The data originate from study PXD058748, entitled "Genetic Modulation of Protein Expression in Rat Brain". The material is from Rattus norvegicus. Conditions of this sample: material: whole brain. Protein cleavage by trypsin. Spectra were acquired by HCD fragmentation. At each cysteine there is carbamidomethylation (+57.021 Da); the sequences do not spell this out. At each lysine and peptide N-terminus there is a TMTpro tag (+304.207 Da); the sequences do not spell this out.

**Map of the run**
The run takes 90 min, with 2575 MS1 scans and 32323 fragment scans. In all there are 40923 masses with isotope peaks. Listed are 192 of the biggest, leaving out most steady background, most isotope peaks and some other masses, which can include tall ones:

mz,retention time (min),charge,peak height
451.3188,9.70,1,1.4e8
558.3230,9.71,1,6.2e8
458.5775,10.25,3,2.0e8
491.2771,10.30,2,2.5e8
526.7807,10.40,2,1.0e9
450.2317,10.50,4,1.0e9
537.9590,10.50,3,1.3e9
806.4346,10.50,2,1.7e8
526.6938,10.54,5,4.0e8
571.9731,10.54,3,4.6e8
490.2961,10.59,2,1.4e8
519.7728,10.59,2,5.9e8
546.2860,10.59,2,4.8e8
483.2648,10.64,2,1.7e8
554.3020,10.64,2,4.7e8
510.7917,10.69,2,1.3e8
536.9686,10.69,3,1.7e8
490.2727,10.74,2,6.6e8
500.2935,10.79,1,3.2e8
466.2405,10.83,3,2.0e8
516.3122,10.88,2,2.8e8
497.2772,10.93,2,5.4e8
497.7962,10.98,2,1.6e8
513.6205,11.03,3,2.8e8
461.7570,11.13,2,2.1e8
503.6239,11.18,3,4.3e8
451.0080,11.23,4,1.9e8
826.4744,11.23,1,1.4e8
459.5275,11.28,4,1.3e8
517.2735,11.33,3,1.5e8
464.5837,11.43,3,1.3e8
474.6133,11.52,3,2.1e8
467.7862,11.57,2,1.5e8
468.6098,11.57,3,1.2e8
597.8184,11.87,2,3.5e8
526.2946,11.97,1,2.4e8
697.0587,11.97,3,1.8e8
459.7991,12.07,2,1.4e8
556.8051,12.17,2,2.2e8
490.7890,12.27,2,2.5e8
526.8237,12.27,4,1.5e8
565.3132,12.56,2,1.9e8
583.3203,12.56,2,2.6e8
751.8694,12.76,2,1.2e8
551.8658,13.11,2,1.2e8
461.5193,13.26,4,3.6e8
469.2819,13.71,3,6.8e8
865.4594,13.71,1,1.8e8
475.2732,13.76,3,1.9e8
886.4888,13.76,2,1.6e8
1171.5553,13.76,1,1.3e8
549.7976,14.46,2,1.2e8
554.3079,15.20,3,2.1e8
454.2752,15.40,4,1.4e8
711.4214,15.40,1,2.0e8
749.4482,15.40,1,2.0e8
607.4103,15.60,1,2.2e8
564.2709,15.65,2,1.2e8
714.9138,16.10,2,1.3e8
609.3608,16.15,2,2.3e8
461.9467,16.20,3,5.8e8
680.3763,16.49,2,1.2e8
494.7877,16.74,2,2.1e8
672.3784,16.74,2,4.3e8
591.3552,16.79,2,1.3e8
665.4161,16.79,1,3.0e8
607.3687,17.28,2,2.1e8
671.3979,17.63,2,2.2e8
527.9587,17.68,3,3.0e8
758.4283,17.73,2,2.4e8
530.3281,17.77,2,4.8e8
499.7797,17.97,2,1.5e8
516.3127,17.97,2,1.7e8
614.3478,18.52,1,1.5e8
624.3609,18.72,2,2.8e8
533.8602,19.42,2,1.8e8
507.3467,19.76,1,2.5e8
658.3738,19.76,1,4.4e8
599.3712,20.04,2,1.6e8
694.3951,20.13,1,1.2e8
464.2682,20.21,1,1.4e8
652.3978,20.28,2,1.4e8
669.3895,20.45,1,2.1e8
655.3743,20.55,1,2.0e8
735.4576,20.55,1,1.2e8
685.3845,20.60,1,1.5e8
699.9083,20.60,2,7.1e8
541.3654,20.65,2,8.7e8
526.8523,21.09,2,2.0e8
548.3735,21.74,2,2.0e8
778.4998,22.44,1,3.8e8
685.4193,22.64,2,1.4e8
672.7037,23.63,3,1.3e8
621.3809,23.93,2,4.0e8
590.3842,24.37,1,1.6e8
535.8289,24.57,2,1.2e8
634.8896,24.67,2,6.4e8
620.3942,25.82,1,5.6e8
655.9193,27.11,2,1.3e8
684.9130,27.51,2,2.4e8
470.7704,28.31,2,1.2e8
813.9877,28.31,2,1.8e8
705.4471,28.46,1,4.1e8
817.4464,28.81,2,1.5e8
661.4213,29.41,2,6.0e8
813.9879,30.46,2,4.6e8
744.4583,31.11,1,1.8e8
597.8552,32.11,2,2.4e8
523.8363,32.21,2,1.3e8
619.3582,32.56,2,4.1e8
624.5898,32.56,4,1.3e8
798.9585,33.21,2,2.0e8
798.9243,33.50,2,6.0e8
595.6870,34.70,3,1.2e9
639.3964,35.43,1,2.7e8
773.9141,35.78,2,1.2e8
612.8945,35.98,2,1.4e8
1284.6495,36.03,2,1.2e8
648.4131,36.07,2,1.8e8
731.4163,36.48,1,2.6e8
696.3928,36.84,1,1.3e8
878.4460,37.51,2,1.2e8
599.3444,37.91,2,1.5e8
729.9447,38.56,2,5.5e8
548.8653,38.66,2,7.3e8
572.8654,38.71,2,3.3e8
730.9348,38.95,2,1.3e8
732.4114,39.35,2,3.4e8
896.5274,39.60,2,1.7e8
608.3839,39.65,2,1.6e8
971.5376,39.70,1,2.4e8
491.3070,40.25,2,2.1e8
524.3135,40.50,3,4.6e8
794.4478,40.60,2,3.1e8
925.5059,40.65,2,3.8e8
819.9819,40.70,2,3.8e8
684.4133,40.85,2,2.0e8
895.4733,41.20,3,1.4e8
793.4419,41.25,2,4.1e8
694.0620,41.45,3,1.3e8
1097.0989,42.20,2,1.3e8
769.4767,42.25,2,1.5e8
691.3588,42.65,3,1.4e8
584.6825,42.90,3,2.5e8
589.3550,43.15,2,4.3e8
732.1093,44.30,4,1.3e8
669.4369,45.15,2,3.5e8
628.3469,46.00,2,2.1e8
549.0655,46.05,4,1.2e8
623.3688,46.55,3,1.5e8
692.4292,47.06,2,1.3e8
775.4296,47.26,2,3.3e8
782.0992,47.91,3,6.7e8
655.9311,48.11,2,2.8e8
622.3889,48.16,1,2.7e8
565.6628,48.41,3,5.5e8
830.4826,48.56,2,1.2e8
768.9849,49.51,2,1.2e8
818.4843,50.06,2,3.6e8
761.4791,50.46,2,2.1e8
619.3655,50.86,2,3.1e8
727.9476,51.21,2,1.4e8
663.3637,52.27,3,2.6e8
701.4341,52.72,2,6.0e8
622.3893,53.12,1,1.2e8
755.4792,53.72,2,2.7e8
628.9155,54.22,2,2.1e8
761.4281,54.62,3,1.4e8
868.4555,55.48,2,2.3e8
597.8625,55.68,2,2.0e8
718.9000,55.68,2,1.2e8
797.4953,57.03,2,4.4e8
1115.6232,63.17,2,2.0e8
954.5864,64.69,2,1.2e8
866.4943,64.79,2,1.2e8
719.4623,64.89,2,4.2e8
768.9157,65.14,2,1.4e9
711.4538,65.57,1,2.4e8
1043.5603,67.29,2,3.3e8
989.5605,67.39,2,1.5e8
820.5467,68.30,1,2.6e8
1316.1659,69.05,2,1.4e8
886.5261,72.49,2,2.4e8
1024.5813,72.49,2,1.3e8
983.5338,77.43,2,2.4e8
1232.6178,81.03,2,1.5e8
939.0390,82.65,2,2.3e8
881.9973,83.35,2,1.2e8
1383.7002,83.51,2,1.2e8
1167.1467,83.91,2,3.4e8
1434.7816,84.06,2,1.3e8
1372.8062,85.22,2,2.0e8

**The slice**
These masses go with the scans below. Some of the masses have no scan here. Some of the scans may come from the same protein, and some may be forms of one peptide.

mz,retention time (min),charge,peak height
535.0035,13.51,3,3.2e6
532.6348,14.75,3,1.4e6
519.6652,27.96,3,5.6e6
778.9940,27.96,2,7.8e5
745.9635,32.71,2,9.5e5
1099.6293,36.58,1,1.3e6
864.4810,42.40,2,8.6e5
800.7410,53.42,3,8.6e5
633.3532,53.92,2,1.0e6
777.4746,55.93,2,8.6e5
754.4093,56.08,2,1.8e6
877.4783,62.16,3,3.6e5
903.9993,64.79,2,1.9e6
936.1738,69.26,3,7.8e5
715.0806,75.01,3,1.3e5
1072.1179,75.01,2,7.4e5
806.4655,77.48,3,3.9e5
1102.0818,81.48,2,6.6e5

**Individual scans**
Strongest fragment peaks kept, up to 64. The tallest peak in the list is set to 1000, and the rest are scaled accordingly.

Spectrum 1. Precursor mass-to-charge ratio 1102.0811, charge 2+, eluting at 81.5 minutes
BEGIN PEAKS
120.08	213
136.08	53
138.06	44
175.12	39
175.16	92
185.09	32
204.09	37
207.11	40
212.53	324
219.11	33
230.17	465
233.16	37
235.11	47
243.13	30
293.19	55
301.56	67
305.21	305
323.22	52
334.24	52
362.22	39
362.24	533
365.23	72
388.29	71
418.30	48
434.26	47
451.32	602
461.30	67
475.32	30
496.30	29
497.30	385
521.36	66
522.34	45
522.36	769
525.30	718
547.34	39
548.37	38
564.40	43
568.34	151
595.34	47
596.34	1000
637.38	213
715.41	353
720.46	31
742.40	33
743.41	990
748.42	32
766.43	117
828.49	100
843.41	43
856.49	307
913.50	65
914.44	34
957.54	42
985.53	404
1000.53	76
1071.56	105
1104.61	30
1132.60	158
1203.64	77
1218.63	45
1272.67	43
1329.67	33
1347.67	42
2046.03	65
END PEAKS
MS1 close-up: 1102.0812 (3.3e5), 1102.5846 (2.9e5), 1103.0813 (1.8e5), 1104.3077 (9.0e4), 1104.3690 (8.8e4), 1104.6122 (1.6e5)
Possible identities:
- GYAFIEFASFEDAK (confidence 99%)
Ion assignments:
120.08  F immonium
136.08  Y immonium
207.11  internal YA-CO
219.11  internal AF
235.11  internal YA
243.13  internal IE
305.21  whole tag
334.24  a_1
362.24  b_1
451.32  y_1
497.30  a_2
522.36  y_2
525.30  b_2
568.34  a_3
596.34  b_3
637.38  y_3
715.41  a_4
743.41  b_4
748.42  y_4-H2O
766.43  y_4
828.49  a_5
856.49  b_5
913.50  y_5
957.54  a_6
985.53  b_6
1000.53  y_6
1071.56  y_7
1104.61  a_7
1132.60  b_7
1203.64  b_8
1218.63  y_8
1272.67  b_9-H2O
1329.67  y_9-H2O
1347.67  y_9

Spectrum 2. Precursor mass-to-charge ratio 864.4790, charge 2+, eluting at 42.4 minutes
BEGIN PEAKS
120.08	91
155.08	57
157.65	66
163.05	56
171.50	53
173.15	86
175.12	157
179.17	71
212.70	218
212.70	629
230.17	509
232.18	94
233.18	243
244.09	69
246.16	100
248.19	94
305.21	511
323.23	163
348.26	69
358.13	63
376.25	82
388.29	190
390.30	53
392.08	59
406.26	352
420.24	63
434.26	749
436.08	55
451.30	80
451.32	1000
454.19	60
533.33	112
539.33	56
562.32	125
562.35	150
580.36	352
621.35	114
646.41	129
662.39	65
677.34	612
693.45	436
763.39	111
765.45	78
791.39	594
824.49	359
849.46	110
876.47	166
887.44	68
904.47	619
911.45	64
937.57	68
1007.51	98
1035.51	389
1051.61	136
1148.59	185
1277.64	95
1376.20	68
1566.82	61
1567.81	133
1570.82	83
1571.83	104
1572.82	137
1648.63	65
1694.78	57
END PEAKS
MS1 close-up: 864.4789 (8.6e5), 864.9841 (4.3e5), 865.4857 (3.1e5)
Possible identities:
- EQDNLMLEK (confidence 99%)
Ion assignments:
244.09  internal QD
305.21  whole tag
358.13  internal QDN
406.26  a_1
434.26  b_1
451.32  y_1
562.32  b_2
562.35  y_2-H2O
580.36  y_2
677.34  b_3
693.45  y_3
763.39  a_4
791.39  b_4
824.49  y_4
876.47  a_5
887.44  b_5-NH3
904.47  b_5
937.57  y_5
1007.51  a_6
1035.51  b_6
1051.61  y_6
1148.59  b_7
1277.64  b_8

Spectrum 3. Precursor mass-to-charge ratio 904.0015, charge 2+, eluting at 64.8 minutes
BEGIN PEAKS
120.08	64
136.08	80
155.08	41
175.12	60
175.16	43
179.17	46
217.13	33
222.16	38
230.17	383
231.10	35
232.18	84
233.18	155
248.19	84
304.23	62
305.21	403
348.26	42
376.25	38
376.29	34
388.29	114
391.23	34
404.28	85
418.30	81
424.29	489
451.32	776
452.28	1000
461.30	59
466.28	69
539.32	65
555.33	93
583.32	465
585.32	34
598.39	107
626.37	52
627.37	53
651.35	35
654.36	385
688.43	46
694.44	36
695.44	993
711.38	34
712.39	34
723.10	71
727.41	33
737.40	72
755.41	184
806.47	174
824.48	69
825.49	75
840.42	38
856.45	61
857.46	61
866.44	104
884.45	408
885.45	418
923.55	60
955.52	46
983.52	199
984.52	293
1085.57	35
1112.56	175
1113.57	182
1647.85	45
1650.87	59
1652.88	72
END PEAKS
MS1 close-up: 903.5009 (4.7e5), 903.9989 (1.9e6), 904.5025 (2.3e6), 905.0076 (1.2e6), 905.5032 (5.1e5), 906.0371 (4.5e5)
Possible identities:
- FMATEVEPFK (confidence 99%)
Ion assignments:
120.08  F immonium
231.10  internal TE
305.21  whole tag
424.29  a_1
451.32  y_1
452.28  b_1
555.33  a_2
583.32  b_2
598.39  y_2
626.37  a_3
654.36  b_3
695.44  y_3
727.41  a_4
737.40  b_4-H2O
755.41  b_4
806.47  y_4-H2O
824.48  y_4
856.45  a_5
857.46  a_5 13C
866.44  b_5-H2O
884.45  b_5
885.45  b_5 13C
923.55  y_5
955.52  a_6
983.52  b_6
1112.56  b_7
1113.57  b_7 13C

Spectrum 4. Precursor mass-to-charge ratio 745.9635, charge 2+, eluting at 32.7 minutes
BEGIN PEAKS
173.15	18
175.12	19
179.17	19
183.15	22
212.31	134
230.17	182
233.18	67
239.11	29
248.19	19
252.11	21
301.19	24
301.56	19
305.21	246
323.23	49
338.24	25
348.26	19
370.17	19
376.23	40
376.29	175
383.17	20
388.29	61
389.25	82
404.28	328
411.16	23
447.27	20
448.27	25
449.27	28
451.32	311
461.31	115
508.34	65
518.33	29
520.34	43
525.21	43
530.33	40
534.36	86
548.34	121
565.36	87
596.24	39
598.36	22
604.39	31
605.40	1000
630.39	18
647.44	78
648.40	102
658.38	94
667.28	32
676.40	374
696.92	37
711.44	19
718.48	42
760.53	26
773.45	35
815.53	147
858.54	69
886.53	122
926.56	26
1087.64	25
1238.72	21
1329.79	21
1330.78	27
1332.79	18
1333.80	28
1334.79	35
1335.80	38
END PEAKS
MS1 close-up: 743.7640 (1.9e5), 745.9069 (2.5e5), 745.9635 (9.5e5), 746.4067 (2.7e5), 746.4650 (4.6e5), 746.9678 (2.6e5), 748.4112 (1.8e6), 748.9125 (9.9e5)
Possible identities:
- VGSQPLPGK (confidence 99%)
Ion assignments:
305.21  whole tag
370.17  internal GSQP
376.29  a_1
404.28  b_1
451.32  y_1
461.31  b_2
508.34  y_2
520.34  a_3
530.33  b_3-H2O
548.34  b_3
605.40  y_3
648.40  a_4
658.38  b_4-H2O
676.40  b_4
718.48  y_4
773.45  b_5
815.53  y_5
858.54  a_6
886.53  b_6
926.56  y_6-NH3
1087.64  y_8

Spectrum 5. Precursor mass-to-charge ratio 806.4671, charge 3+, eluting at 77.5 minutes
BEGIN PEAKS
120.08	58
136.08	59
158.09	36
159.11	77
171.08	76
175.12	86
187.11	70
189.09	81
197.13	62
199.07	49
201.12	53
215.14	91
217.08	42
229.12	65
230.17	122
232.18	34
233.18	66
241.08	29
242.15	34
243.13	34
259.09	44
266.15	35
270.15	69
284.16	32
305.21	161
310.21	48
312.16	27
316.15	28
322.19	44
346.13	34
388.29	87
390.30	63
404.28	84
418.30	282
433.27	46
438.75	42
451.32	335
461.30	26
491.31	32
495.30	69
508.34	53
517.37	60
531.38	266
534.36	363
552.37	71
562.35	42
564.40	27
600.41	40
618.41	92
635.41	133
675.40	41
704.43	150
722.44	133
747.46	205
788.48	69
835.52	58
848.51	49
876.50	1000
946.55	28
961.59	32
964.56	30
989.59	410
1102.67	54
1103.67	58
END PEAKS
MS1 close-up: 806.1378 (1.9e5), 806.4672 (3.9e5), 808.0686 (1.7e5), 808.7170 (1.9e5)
Possible identities:
- IISEEIITSVELSM[Oxidation]TK (confidence 90%)
Ion assignments:
159.11  internal SV-CO
171.08  internal TS-H2O
187.11  internal SV
189.09  internal TS
197.13  internal IT-H2O
199.07  internal SE-H2O
201.12  internal IS
215.14  internal IT
217.08  internal SE
229.12  internal VE
241.08  internal EE-H2O
243.13  internal EI
259.09  internal EE
305.21  whole tag
316.15  internal SVE
346.13  internal SEE
390.30  a_1
418.30  b_1
451.32  y_1
531.38  b_2
534.36  y_2-H2O
552.37  y_2
600.41  b_3-H2O
618.41  b_3
635.41  y_3-CH4SO
722.44  y_4-CH4SO
747.46  b_4
835.52  y_5-CH4SO
848.51  a_5
876.50  b_5
961.59  a_6
964.56  y_6-CH4SO
989.59  b_6
1102.67  b_7
1103.67  b_7 13C

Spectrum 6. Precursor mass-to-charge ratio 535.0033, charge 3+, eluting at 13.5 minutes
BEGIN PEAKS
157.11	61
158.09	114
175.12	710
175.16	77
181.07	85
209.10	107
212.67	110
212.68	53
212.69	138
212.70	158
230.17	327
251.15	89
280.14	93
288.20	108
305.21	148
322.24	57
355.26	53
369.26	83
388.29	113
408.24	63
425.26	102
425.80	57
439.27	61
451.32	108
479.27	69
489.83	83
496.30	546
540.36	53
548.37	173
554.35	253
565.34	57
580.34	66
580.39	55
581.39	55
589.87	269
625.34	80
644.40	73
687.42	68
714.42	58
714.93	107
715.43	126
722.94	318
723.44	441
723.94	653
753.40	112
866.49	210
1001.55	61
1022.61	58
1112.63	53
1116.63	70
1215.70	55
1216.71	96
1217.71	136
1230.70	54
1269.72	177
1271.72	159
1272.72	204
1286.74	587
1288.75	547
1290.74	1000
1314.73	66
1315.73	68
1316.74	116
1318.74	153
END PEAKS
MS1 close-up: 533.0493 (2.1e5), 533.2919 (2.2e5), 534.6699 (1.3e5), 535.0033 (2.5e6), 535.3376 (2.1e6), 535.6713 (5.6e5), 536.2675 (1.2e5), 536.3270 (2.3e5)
Possible identities:
- KLQEAHLR (confidence 99%)
Ion assignments:
157.11  y_1-H2O
158.09  y_1-NH3
175.12  y_1
288.20  y_2
305.21  whole tag
369.26  b_1^2
408.24  y_3-NH3
425.26  y_3
425.80  b_2^2
479.27  y_4-NH3
489.83  b_3^2
496.30  y_4
554.35  b_4^2
589.87  b_5^2
625.34  y_5
753.40  y_6
866.49  y_7

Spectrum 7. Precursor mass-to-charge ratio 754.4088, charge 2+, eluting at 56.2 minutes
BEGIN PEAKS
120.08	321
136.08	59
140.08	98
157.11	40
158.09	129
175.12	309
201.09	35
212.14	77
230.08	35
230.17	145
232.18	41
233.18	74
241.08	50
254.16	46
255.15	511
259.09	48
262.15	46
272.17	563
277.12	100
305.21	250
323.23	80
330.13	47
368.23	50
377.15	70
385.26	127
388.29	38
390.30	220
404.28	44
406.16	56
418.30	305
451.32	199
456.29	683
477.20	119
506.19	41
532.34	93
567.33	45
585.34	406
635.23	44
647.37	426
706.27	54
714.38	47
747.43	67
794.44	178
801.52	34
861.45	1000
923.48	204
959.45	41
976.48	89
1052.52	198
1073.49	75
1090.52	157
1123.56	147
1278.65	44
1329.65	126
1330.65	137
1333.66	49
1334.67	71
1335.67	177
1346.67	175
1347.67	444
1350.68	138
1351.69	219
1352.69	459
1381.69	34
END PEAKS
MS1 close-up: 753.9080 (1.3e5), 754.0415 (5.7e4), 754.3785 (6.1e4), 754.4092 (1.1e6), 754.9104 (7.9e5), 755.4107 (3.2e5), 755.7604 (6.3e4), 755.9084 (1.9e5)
Possible identities:
- INDFEEAIPR (confidence 99%)
Ion assignments:
120.08  F immonium
157.11  y_1-H2O
158.09  y_1-NH3
175.12  y_1
201.09  internal EA
230.08  internal ND
241.08  internal EE-H2O
254.16  y_2-H2O
255.15  y_2-NH3
259.09  internal EE
272.17  y_2
277.12  internal FE
305.21  whole tag
330.13  internal EEA
368.23  y_3-NH3
377.15  internal NDF
385.26  y_3
390.30  a_1
406.16  internal FEE
418.30  b_1
456.29  y_4
477.20  internal FEEA
506.19  internal NDFE
532.34  b_2
567.33  y_5-H2O
585.34  y_5
647.37  b_3
714.38  y_6
794.44  b_4
861.45  y_7
923.48  b_5
959.45  y_8-NH3
976.48  y_8
1052.52  b_6
1073.49  y_9-NH3
1090.52  y_9
1123.56  b_7

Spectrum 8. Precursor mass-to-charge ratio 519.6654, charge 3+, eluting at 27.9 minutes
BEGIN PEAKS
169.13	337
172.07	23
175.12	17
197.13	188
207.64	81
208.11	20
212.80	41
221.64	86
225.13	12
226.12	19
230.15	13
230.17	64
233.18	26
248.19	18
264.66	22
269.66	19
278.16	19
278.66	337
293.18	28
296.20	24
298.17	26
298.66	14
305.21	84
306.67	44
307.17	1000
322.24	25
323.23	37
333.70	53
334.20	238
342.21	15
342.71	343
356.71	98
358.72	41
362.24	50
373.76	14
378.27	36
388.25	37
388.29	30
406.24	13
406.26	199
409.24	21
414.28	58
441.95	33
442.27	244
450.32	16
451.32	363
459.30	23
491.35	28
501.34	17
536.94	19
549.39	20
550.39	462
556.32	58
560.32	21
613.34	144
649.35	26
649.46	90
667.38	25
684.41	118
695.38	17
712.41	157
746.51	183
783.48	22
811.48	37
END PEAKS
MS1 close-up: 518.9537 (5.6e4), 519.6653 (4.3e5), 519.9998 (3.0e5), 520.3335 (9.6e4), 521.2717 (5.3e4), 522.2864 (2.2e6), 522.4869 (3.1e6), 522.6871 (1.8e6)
Possible identities:
- HNGVVPVVK (confidence 99%)
Ion assignments:
169.13  internal VP-CO
172.07  internal NG
197.13  internal VP
221.64  b_1^2
269.66  b_2-H2O^2
278.66  b_2^2
296.20  internal VVP
298.17  b_3-H2O^2
298.66  b_3-NH3^2
305.21  whole tag
307.17  b_3^2
356.71  b_4^2
373.76  y_4^2
406.24  b_5^2
414.28  a_1
442.27  b_1
451.32  y_1
501.34  y_7^2
550.39  y_2
556.32  b_2
613.34  b_3
649.46  y_3
684.41  a_4
695.38  b_4-NH3
712.41  b_4
746.51  y_4
783.48  a_5
811.48  b_5

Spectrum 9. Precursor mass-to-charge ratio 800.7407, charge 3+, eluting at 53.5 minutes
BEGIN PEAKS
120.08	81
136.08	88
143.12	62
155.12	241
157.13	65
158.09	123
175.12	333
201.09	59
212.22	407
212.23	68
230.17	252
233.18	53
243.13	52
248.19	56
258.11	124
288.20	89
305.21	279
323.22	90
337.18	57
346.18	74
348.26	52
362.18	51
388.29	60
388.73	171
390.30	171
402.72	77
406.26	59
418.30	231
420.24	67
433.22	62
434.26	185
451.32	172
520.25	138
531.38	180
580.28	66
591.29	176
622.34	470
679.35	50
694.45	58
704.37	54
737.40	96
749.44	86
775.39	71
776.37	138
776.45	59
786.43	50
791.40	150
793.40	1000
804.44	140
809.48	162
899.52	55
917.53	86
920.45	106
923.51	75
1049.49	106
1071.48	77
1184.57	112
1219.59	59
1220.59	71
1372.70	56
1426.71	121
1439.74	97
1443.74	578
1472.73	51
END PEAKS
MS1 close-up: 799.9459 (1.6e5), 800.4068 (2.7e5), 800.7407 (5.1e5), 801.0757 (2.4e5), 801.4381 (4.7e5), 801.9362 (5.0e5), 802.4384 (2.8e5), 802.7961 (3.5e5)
Possible identities:
- ESM[Oxidation]SLLAEGLEESLASSGGGR (confidence 90%)
Ion assignments:
158.09  y_1-NH3
175.12  y_1
305.21  whole tag
346.18  y_4
406.26  a_1
433.22  y_5
434.26  b_1
520.25  y_6
591.29  y_7
704.37  y_8
791.40  y_9
804.44  b_5-CH4SO
917.53  b_6-CH4SO
920.45  y_10
1049.49  y_11
1219.59  y_13
1220.59  y_13 13C

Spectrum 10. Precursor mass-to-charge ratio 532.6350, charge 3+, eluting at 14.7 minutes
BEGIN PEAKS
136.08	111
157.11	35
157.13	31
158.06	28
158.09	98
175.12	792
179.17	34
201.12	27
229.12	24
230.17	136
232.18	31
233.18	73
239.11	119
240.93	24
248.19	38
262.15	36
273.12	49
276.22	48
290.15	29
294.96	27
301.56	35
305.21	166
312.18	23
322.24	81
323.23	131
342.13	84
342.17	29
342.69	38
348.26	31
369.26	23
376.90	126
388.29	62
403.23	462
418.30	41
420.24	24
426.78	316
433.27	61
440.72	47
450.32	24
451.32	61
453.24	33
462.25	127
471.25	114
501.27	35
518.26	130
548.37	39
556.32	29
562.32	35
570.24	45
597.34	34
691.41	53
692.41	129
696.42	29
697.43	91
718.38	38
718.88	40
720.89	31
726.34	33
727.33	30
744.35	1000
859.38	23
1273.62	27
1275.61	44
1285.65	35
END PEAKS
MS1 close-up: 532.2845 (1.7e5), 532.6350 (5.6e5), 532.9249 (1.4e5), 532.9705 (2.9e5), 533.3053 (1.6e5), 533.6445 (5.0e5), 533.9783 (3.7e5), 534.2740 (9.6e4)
Possible identities:
- KDPEDLDR (confidence 99%)
Ion assignments:
157.11  y_1-H2O
158.09  y_1-NH3
175.12  y_1
201.12  internal DL-CO
229.12  internal DL
273.12  y_2-NH3
290.15  y_2
305.21  whole tag
342.13  internal DPE
369.26  b_1^2
403.23  y_3
426.78  b_2^2
518.26  y_4
570.24  internal PEDLD
597.34  b_5^2
726.34  y_6-H2O
727.33  y_6-NH3
744.35  y_6
859.38  y_7

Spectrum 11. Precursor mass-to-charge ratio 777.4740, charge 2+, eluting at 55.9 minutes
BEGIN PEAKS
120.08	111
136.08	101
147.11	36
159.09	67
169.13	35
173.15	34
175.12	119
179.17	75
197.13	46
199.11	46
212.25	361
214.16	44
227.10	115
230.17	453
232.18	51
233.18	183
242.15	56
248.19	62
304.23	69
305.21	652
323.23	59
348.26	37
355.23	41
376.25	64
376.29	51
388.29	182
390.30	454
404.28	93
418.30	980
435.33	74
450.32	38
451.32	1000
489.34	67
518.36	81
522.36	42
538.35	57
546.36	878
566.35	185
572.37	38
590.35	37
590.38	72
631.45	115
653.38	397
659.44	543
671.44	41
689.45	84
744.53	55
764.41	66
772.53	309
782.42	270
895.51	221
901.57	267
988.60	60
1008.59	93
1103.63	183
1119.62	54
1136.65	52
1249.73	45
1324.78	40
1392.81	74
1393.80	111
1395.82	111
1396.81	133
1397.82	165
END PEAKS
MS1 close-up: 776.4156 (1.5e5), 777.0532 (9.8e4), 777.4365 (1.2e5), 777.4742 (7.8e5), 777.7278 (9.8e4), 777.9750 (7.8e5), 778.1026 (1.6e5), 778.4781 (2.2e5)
Possible identities:
- LQLLESDK (confidence 99%)
Ion assignments:
214.16  internal QL-CO
242.15  internal QL
305.21  whole tag
355.23  internal QLL
390.30  a_1
418.30  b_1
451.32  y_1
518.36  a_2
546.36  b_2
566.35  y_2
631.45  a_3
653.38  y_3
659.44  b_3
744.53  a_4
764.41  y_4-H2O
772.53  b_4
782.42  y_4
895.51  y_5
901.57  b_5
988.60  b_6
1008.59  y_6
1103.63  b_7
1119.62  y_7-NH3
1136.65  y_7

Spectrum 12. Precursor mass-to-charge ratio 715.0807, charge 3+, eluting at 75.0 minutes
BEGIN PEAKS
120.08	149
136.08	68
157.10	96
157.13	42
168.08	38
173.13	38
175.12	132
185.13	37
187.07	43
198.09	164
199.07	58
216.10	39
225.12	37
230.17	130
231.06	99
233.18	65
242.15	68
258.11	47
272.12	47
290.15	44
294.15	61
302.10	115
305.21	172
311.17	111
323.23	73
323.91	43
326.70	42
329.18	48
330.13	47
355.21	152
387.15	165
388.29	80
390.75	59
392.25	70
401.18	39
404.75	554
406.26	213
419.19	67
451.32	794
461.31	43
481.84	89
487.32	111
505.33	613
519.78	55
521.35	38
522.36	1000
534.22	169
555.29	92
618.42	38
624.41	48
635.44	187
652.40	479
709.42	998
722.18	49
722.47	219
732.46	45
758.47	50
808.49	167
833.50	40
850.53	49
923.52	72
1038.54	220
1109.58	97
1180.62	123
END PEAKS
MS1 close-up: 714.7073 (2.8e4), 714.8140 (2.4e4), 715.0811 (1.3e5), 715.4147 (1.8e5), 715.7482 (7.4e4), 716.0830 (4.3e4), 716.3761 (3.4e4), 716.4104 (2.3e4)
Possible identities:
- TVFGVDDAALQSLAK (confidence 99%)
Ion assignments:
120.08  F immonium
157.10  internal GV
157.13  internal AL-CO
185.13  internal AL
187.07  internal DA
198.09  internal QS-H2O
216.10  internal QS
231.06  internal DD
242.15  internal LQ
258.11  internal DAA
272.12  internal GVD
302.10  internal DDA
305.21  whole tag
311.17  internal LQS-H2O
329.18  internal LQS
330.13  internal VDD
387.15  internal GVDD
406.26  b_1
419.19  internal FGVD
451.32  y_1
487.32  b_2-H2O
505.33  b_2
522.36  y_2
618.42  y_3-NH3
624.41  a_3
635.44  y_3
652.40  b_3
709.42  b_4
722.47  y_4
808.49  b_5
833.50  y_5-NH3
850.53  y_5
923.52  b_6
1038.54  b_7
1109.58  b_8
1180.62  b_9

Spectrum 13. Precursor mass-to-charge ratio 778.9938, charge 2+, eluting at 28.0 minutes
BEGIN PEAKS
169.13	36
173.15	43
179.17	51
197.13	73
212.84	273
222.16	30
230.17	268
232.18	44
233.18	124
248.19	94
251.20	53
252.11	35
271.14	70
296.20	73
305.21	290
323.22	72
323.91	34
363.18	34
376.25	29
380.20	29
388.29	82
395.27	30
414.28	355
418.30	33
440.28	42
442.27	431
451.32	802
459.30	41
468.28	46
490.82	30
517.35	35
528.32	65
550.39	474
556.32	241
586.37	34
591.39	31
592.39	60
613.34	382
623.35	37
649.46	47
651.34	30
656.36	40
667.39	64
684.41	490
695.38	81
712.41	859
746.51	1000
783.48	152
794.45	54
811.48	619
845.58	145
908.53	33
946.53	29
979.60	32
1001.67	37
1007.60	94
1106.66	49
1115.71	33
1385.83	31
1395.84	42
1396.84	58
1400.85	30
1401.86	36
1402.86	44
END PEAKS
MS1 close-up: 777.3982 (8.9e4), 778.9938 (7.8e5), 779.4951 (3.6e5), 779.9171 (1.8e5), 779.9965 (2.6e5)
Same neutral mass as scan 8, at another charge and at about the same time. The peaks in common include scan 8's b_2, b_3, b_4, b_5, y_1, y_2, y_3 and y_4.
Possible identities:
- HNGVVPVVK (confidence 99%)
Ion assignments:
169.13  internal VP-CO
197.13  internal VP
271.14  internal NGV
296.20  internal VVP
305.21  whole tag
395.27  internal VVPV
414.28  a_1
442.27  b_1
451.32  y_1
528.32  a_2
550.39  y_2
556.32  b_2
613.34  b_3
649.46  y_3
684.41  a_4
695.38  b_4-NH3
712.41  b_4
746.51  y_4
783.48  a_5
794.45  b_5-NH3
811.48  b_5
845.58  y_5
908.53  b_6
979.60  a_7
1001.67  y_7
1007.60  b_7
1106.66  b_8
1115.71  y_8

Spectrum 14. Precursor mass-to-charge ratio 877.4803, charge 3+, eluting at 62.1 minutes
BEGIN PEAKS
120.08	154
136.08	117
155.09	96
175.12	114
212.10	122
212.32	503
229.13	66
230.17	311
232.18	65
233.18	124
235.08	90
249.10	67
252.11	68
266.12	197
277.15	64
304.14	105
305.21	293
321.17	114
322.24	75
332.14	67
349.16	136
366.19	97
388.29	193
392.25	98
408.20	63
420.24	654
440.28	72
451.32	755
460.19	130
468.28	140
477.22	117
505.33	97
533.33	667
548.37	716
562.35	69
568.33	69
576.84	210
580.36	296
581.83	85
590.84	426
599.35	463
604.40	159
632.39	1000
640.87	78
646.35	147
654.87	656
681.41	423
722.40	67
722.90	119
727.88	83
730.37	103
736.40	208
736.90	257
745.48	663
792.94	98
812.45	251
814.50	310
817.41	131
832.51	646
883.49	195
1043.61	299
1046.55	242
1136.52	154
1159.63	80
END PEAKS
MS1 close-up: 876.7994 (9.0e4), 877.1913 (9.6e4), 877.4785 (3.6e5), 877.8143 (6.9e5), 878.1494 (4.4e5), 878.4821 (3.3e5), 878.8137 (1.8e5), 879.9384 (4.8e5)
Possible identities:
- DLVLSPNHQYLYAMTEK (confidence 99%)
Ion assignments:
136.08  Y immonium
212.10  internal PN
252.11  internal NH
266.12  internal HQ
277.15  internal YL
305.21  whole tag
349.16  internal PNH
392.25  a_1
420.24  b_1
451.32  y_1
477.22  internal PNHQ
505.33  a_2
533.33  b_2
562.35  y_2-H2O
580.36  y_2
581.83  b_8-H2O^2
590.84  b_8^2
604.40  a_3
632.39  b_3
646.35  b_9-NH3^2
654.87  b_9^2
681.41  y_3
727.88  b_10-NH3^2
736.40  b_10^2
736.90  b_10^2 13C
745.48  b_4
792.94  b_11^2
812.45  y_4
814.50  b_5-H2O
832.51  b_5
883.49  y_5
1043.61  b_7
1046.55  y_6
1159.63  y_7

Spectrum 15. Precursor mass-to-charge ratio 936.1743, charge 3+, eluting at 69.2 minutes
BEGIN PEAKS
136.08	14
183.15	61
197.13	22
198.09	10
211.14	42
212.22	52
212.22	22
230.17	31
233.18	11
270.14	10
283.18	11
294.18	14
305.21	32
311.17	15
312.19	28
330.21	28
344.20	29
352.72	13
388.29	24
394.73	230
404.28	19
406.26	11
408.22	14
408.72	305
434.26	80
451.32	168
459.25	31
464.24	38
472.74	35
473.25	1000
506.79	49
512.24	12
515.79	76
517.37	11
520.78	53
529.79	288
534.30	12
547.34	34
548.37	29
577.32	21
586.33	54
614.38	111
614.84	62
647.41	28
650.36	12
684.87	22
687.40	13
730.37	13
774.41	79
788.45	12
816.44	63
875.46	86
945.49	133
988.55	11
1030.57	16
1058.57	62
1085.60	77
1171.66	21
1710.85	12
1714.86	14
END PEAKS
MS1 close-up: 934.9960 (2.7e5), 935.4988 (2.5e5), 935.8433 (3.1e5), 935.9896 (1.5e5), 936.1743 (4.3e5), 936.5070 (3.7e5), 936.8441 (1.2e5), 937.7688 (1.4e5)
Possible identities:
- ELM[Oxidation]GEEILGASLSAPLTCYK (confidence 90%)
Ion assignments:
136.08  Y immonium
305.21  whole tag
406.26  a_1
434.26  b_1
451.32  y_1
534.30  y_6-H2O^2
547.34  b_2
614.38  y_2
687.40  b_4-CH4SO
774.41  y_3
816.44  b_5-CH4SO
875.46  y_4
945.49  b_6-CH4SO
988.55  y_5
1058.57  b_7-CH4SO
1085.60  y_6
1171.66  b_8-CH4SO

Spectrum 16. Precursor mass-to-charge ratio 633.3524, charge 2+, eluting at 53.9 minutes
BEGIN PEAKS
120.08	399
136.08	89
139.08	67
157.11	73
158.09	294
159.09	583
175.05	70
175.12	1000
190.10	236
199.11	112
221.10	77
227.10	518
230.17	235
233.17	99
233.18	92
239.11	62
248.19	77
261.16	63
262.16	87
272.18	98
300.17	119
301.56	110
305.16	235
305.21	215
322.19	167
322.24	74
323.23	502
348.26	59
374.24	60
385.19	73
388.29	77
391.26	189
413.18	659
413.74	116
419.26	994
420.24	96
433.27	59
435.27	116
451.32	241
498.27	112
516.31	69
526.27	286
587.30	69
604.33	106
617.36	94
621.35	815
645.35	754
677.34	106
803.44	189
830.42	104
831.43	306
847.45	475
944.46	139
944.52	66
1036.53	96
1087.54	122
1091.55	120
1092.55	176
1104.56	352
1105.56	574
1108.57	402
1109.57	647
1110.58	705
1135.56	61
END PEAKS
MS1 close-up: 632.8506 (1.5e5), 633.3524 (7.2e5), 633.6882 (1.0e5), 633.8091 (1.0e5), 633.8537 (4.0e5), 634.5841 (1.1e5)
Possible identities:
- NPEWLFR (confidence 98%)
Ion assignments:
120.08  F immonium
157.11  y_1-H2O
158.09  y_1-NH3
159.09  W immonium
175.12  y_1
199.11  internal PE-CO
227.10  internal PE
233.17  internal LF-CO
261.16  internal LF
272.18  internal WL-CO
300.17  internal WL
305.16  y_2-NH3
305.21  whole tag
322.19  y_2
391.26  a_1
413.18  internal PEW
419.26  b_1
435.27  y_3
516.31  b_2
526.27  internal PEWL
604.33  y_4-NH3
617.36  a_3
621.35  y_4
645.35  b_3
803.44  a_4
830.42  y_6-NH3
831.43  b_4
847.45  y_6
944.52  b_5

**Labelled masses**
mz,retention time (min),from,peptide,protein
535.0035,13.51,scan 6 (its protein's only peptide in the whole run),KLQEAHLR,Slc6a7 (rests on one peptide)
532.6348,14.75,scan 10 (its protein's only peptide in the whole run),KDPEDLDR,Nexn (rests on one peptide)
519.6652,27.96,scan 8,HNGVVPVVK,Lars1
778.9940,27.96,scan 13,HNGVVPVVK,Lars1
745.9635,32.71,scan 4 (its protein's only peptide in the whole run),VGSQPLPGK,Ntpcr (rests on one peptide)
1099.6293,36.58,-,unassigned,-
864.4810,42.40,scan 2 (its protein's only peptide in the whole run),EQDNLMLEK,Zswim8 (rests on one peptide)
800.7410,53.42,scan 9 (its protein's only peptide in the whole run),ESM[Oxidation]SLLAEGLEESLASSGGGR,Nup133 (rests on one peptide)
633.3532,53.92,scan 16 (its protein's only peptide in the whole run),NPEWLFR,Pomgnt2 (rests on one peptide)
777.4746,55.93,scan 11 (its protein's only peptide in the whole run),LQLLESDK,Parp1 (rests on one peptide)
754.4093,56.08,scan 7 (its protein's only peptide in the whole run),INDFEEAIPR,Wls (rests on one peptide)
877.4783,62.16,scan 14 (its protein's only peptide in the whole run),DLVLSPNHQYLYAMTEK,Plxna1 (rests on one peptide)
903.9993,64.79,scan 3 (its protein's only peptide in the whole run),FMATEVEPFK,Cnnm1 (rests on one peptide)
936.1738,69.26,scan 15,ELM[Oxidation]GEEILGASLSAPLTCYK,Lars1
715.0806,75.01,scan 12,TVFGVDDAALQSLAK,Interferon-gamma-inducible GTPase Ifgga2 protein (J7PDL5)
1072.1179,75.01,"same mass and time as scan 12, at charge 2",TVFGVDDAALQSLAK,Interferon-gamma-inducible GTPase Ifgga2 protein (J7PDL5)
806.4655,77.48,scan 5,IISEEIITSVELSM[Oxidation]TK,Interferon-gamma-inducible GTPase Ifgga2 protein (J7PDL5)
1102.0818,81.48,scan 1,GYAFIEFASFEDAK,Ncl

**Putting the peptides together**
- Scans 5 and 12: 2 peptides of Interferon-gamma-inducible GTPase Ifgga2 protein (LOC134483037, J7PDL5). These scans cover residues 33-48 and 318-332 of its 418 residues.
- Scans 8, 13 and 15: 2 peptides of Leucine--tRNA ligase, cytoplasmic (Lars1, Q5PPJ6). These scans cover residues 344-372 of its 1178 residues.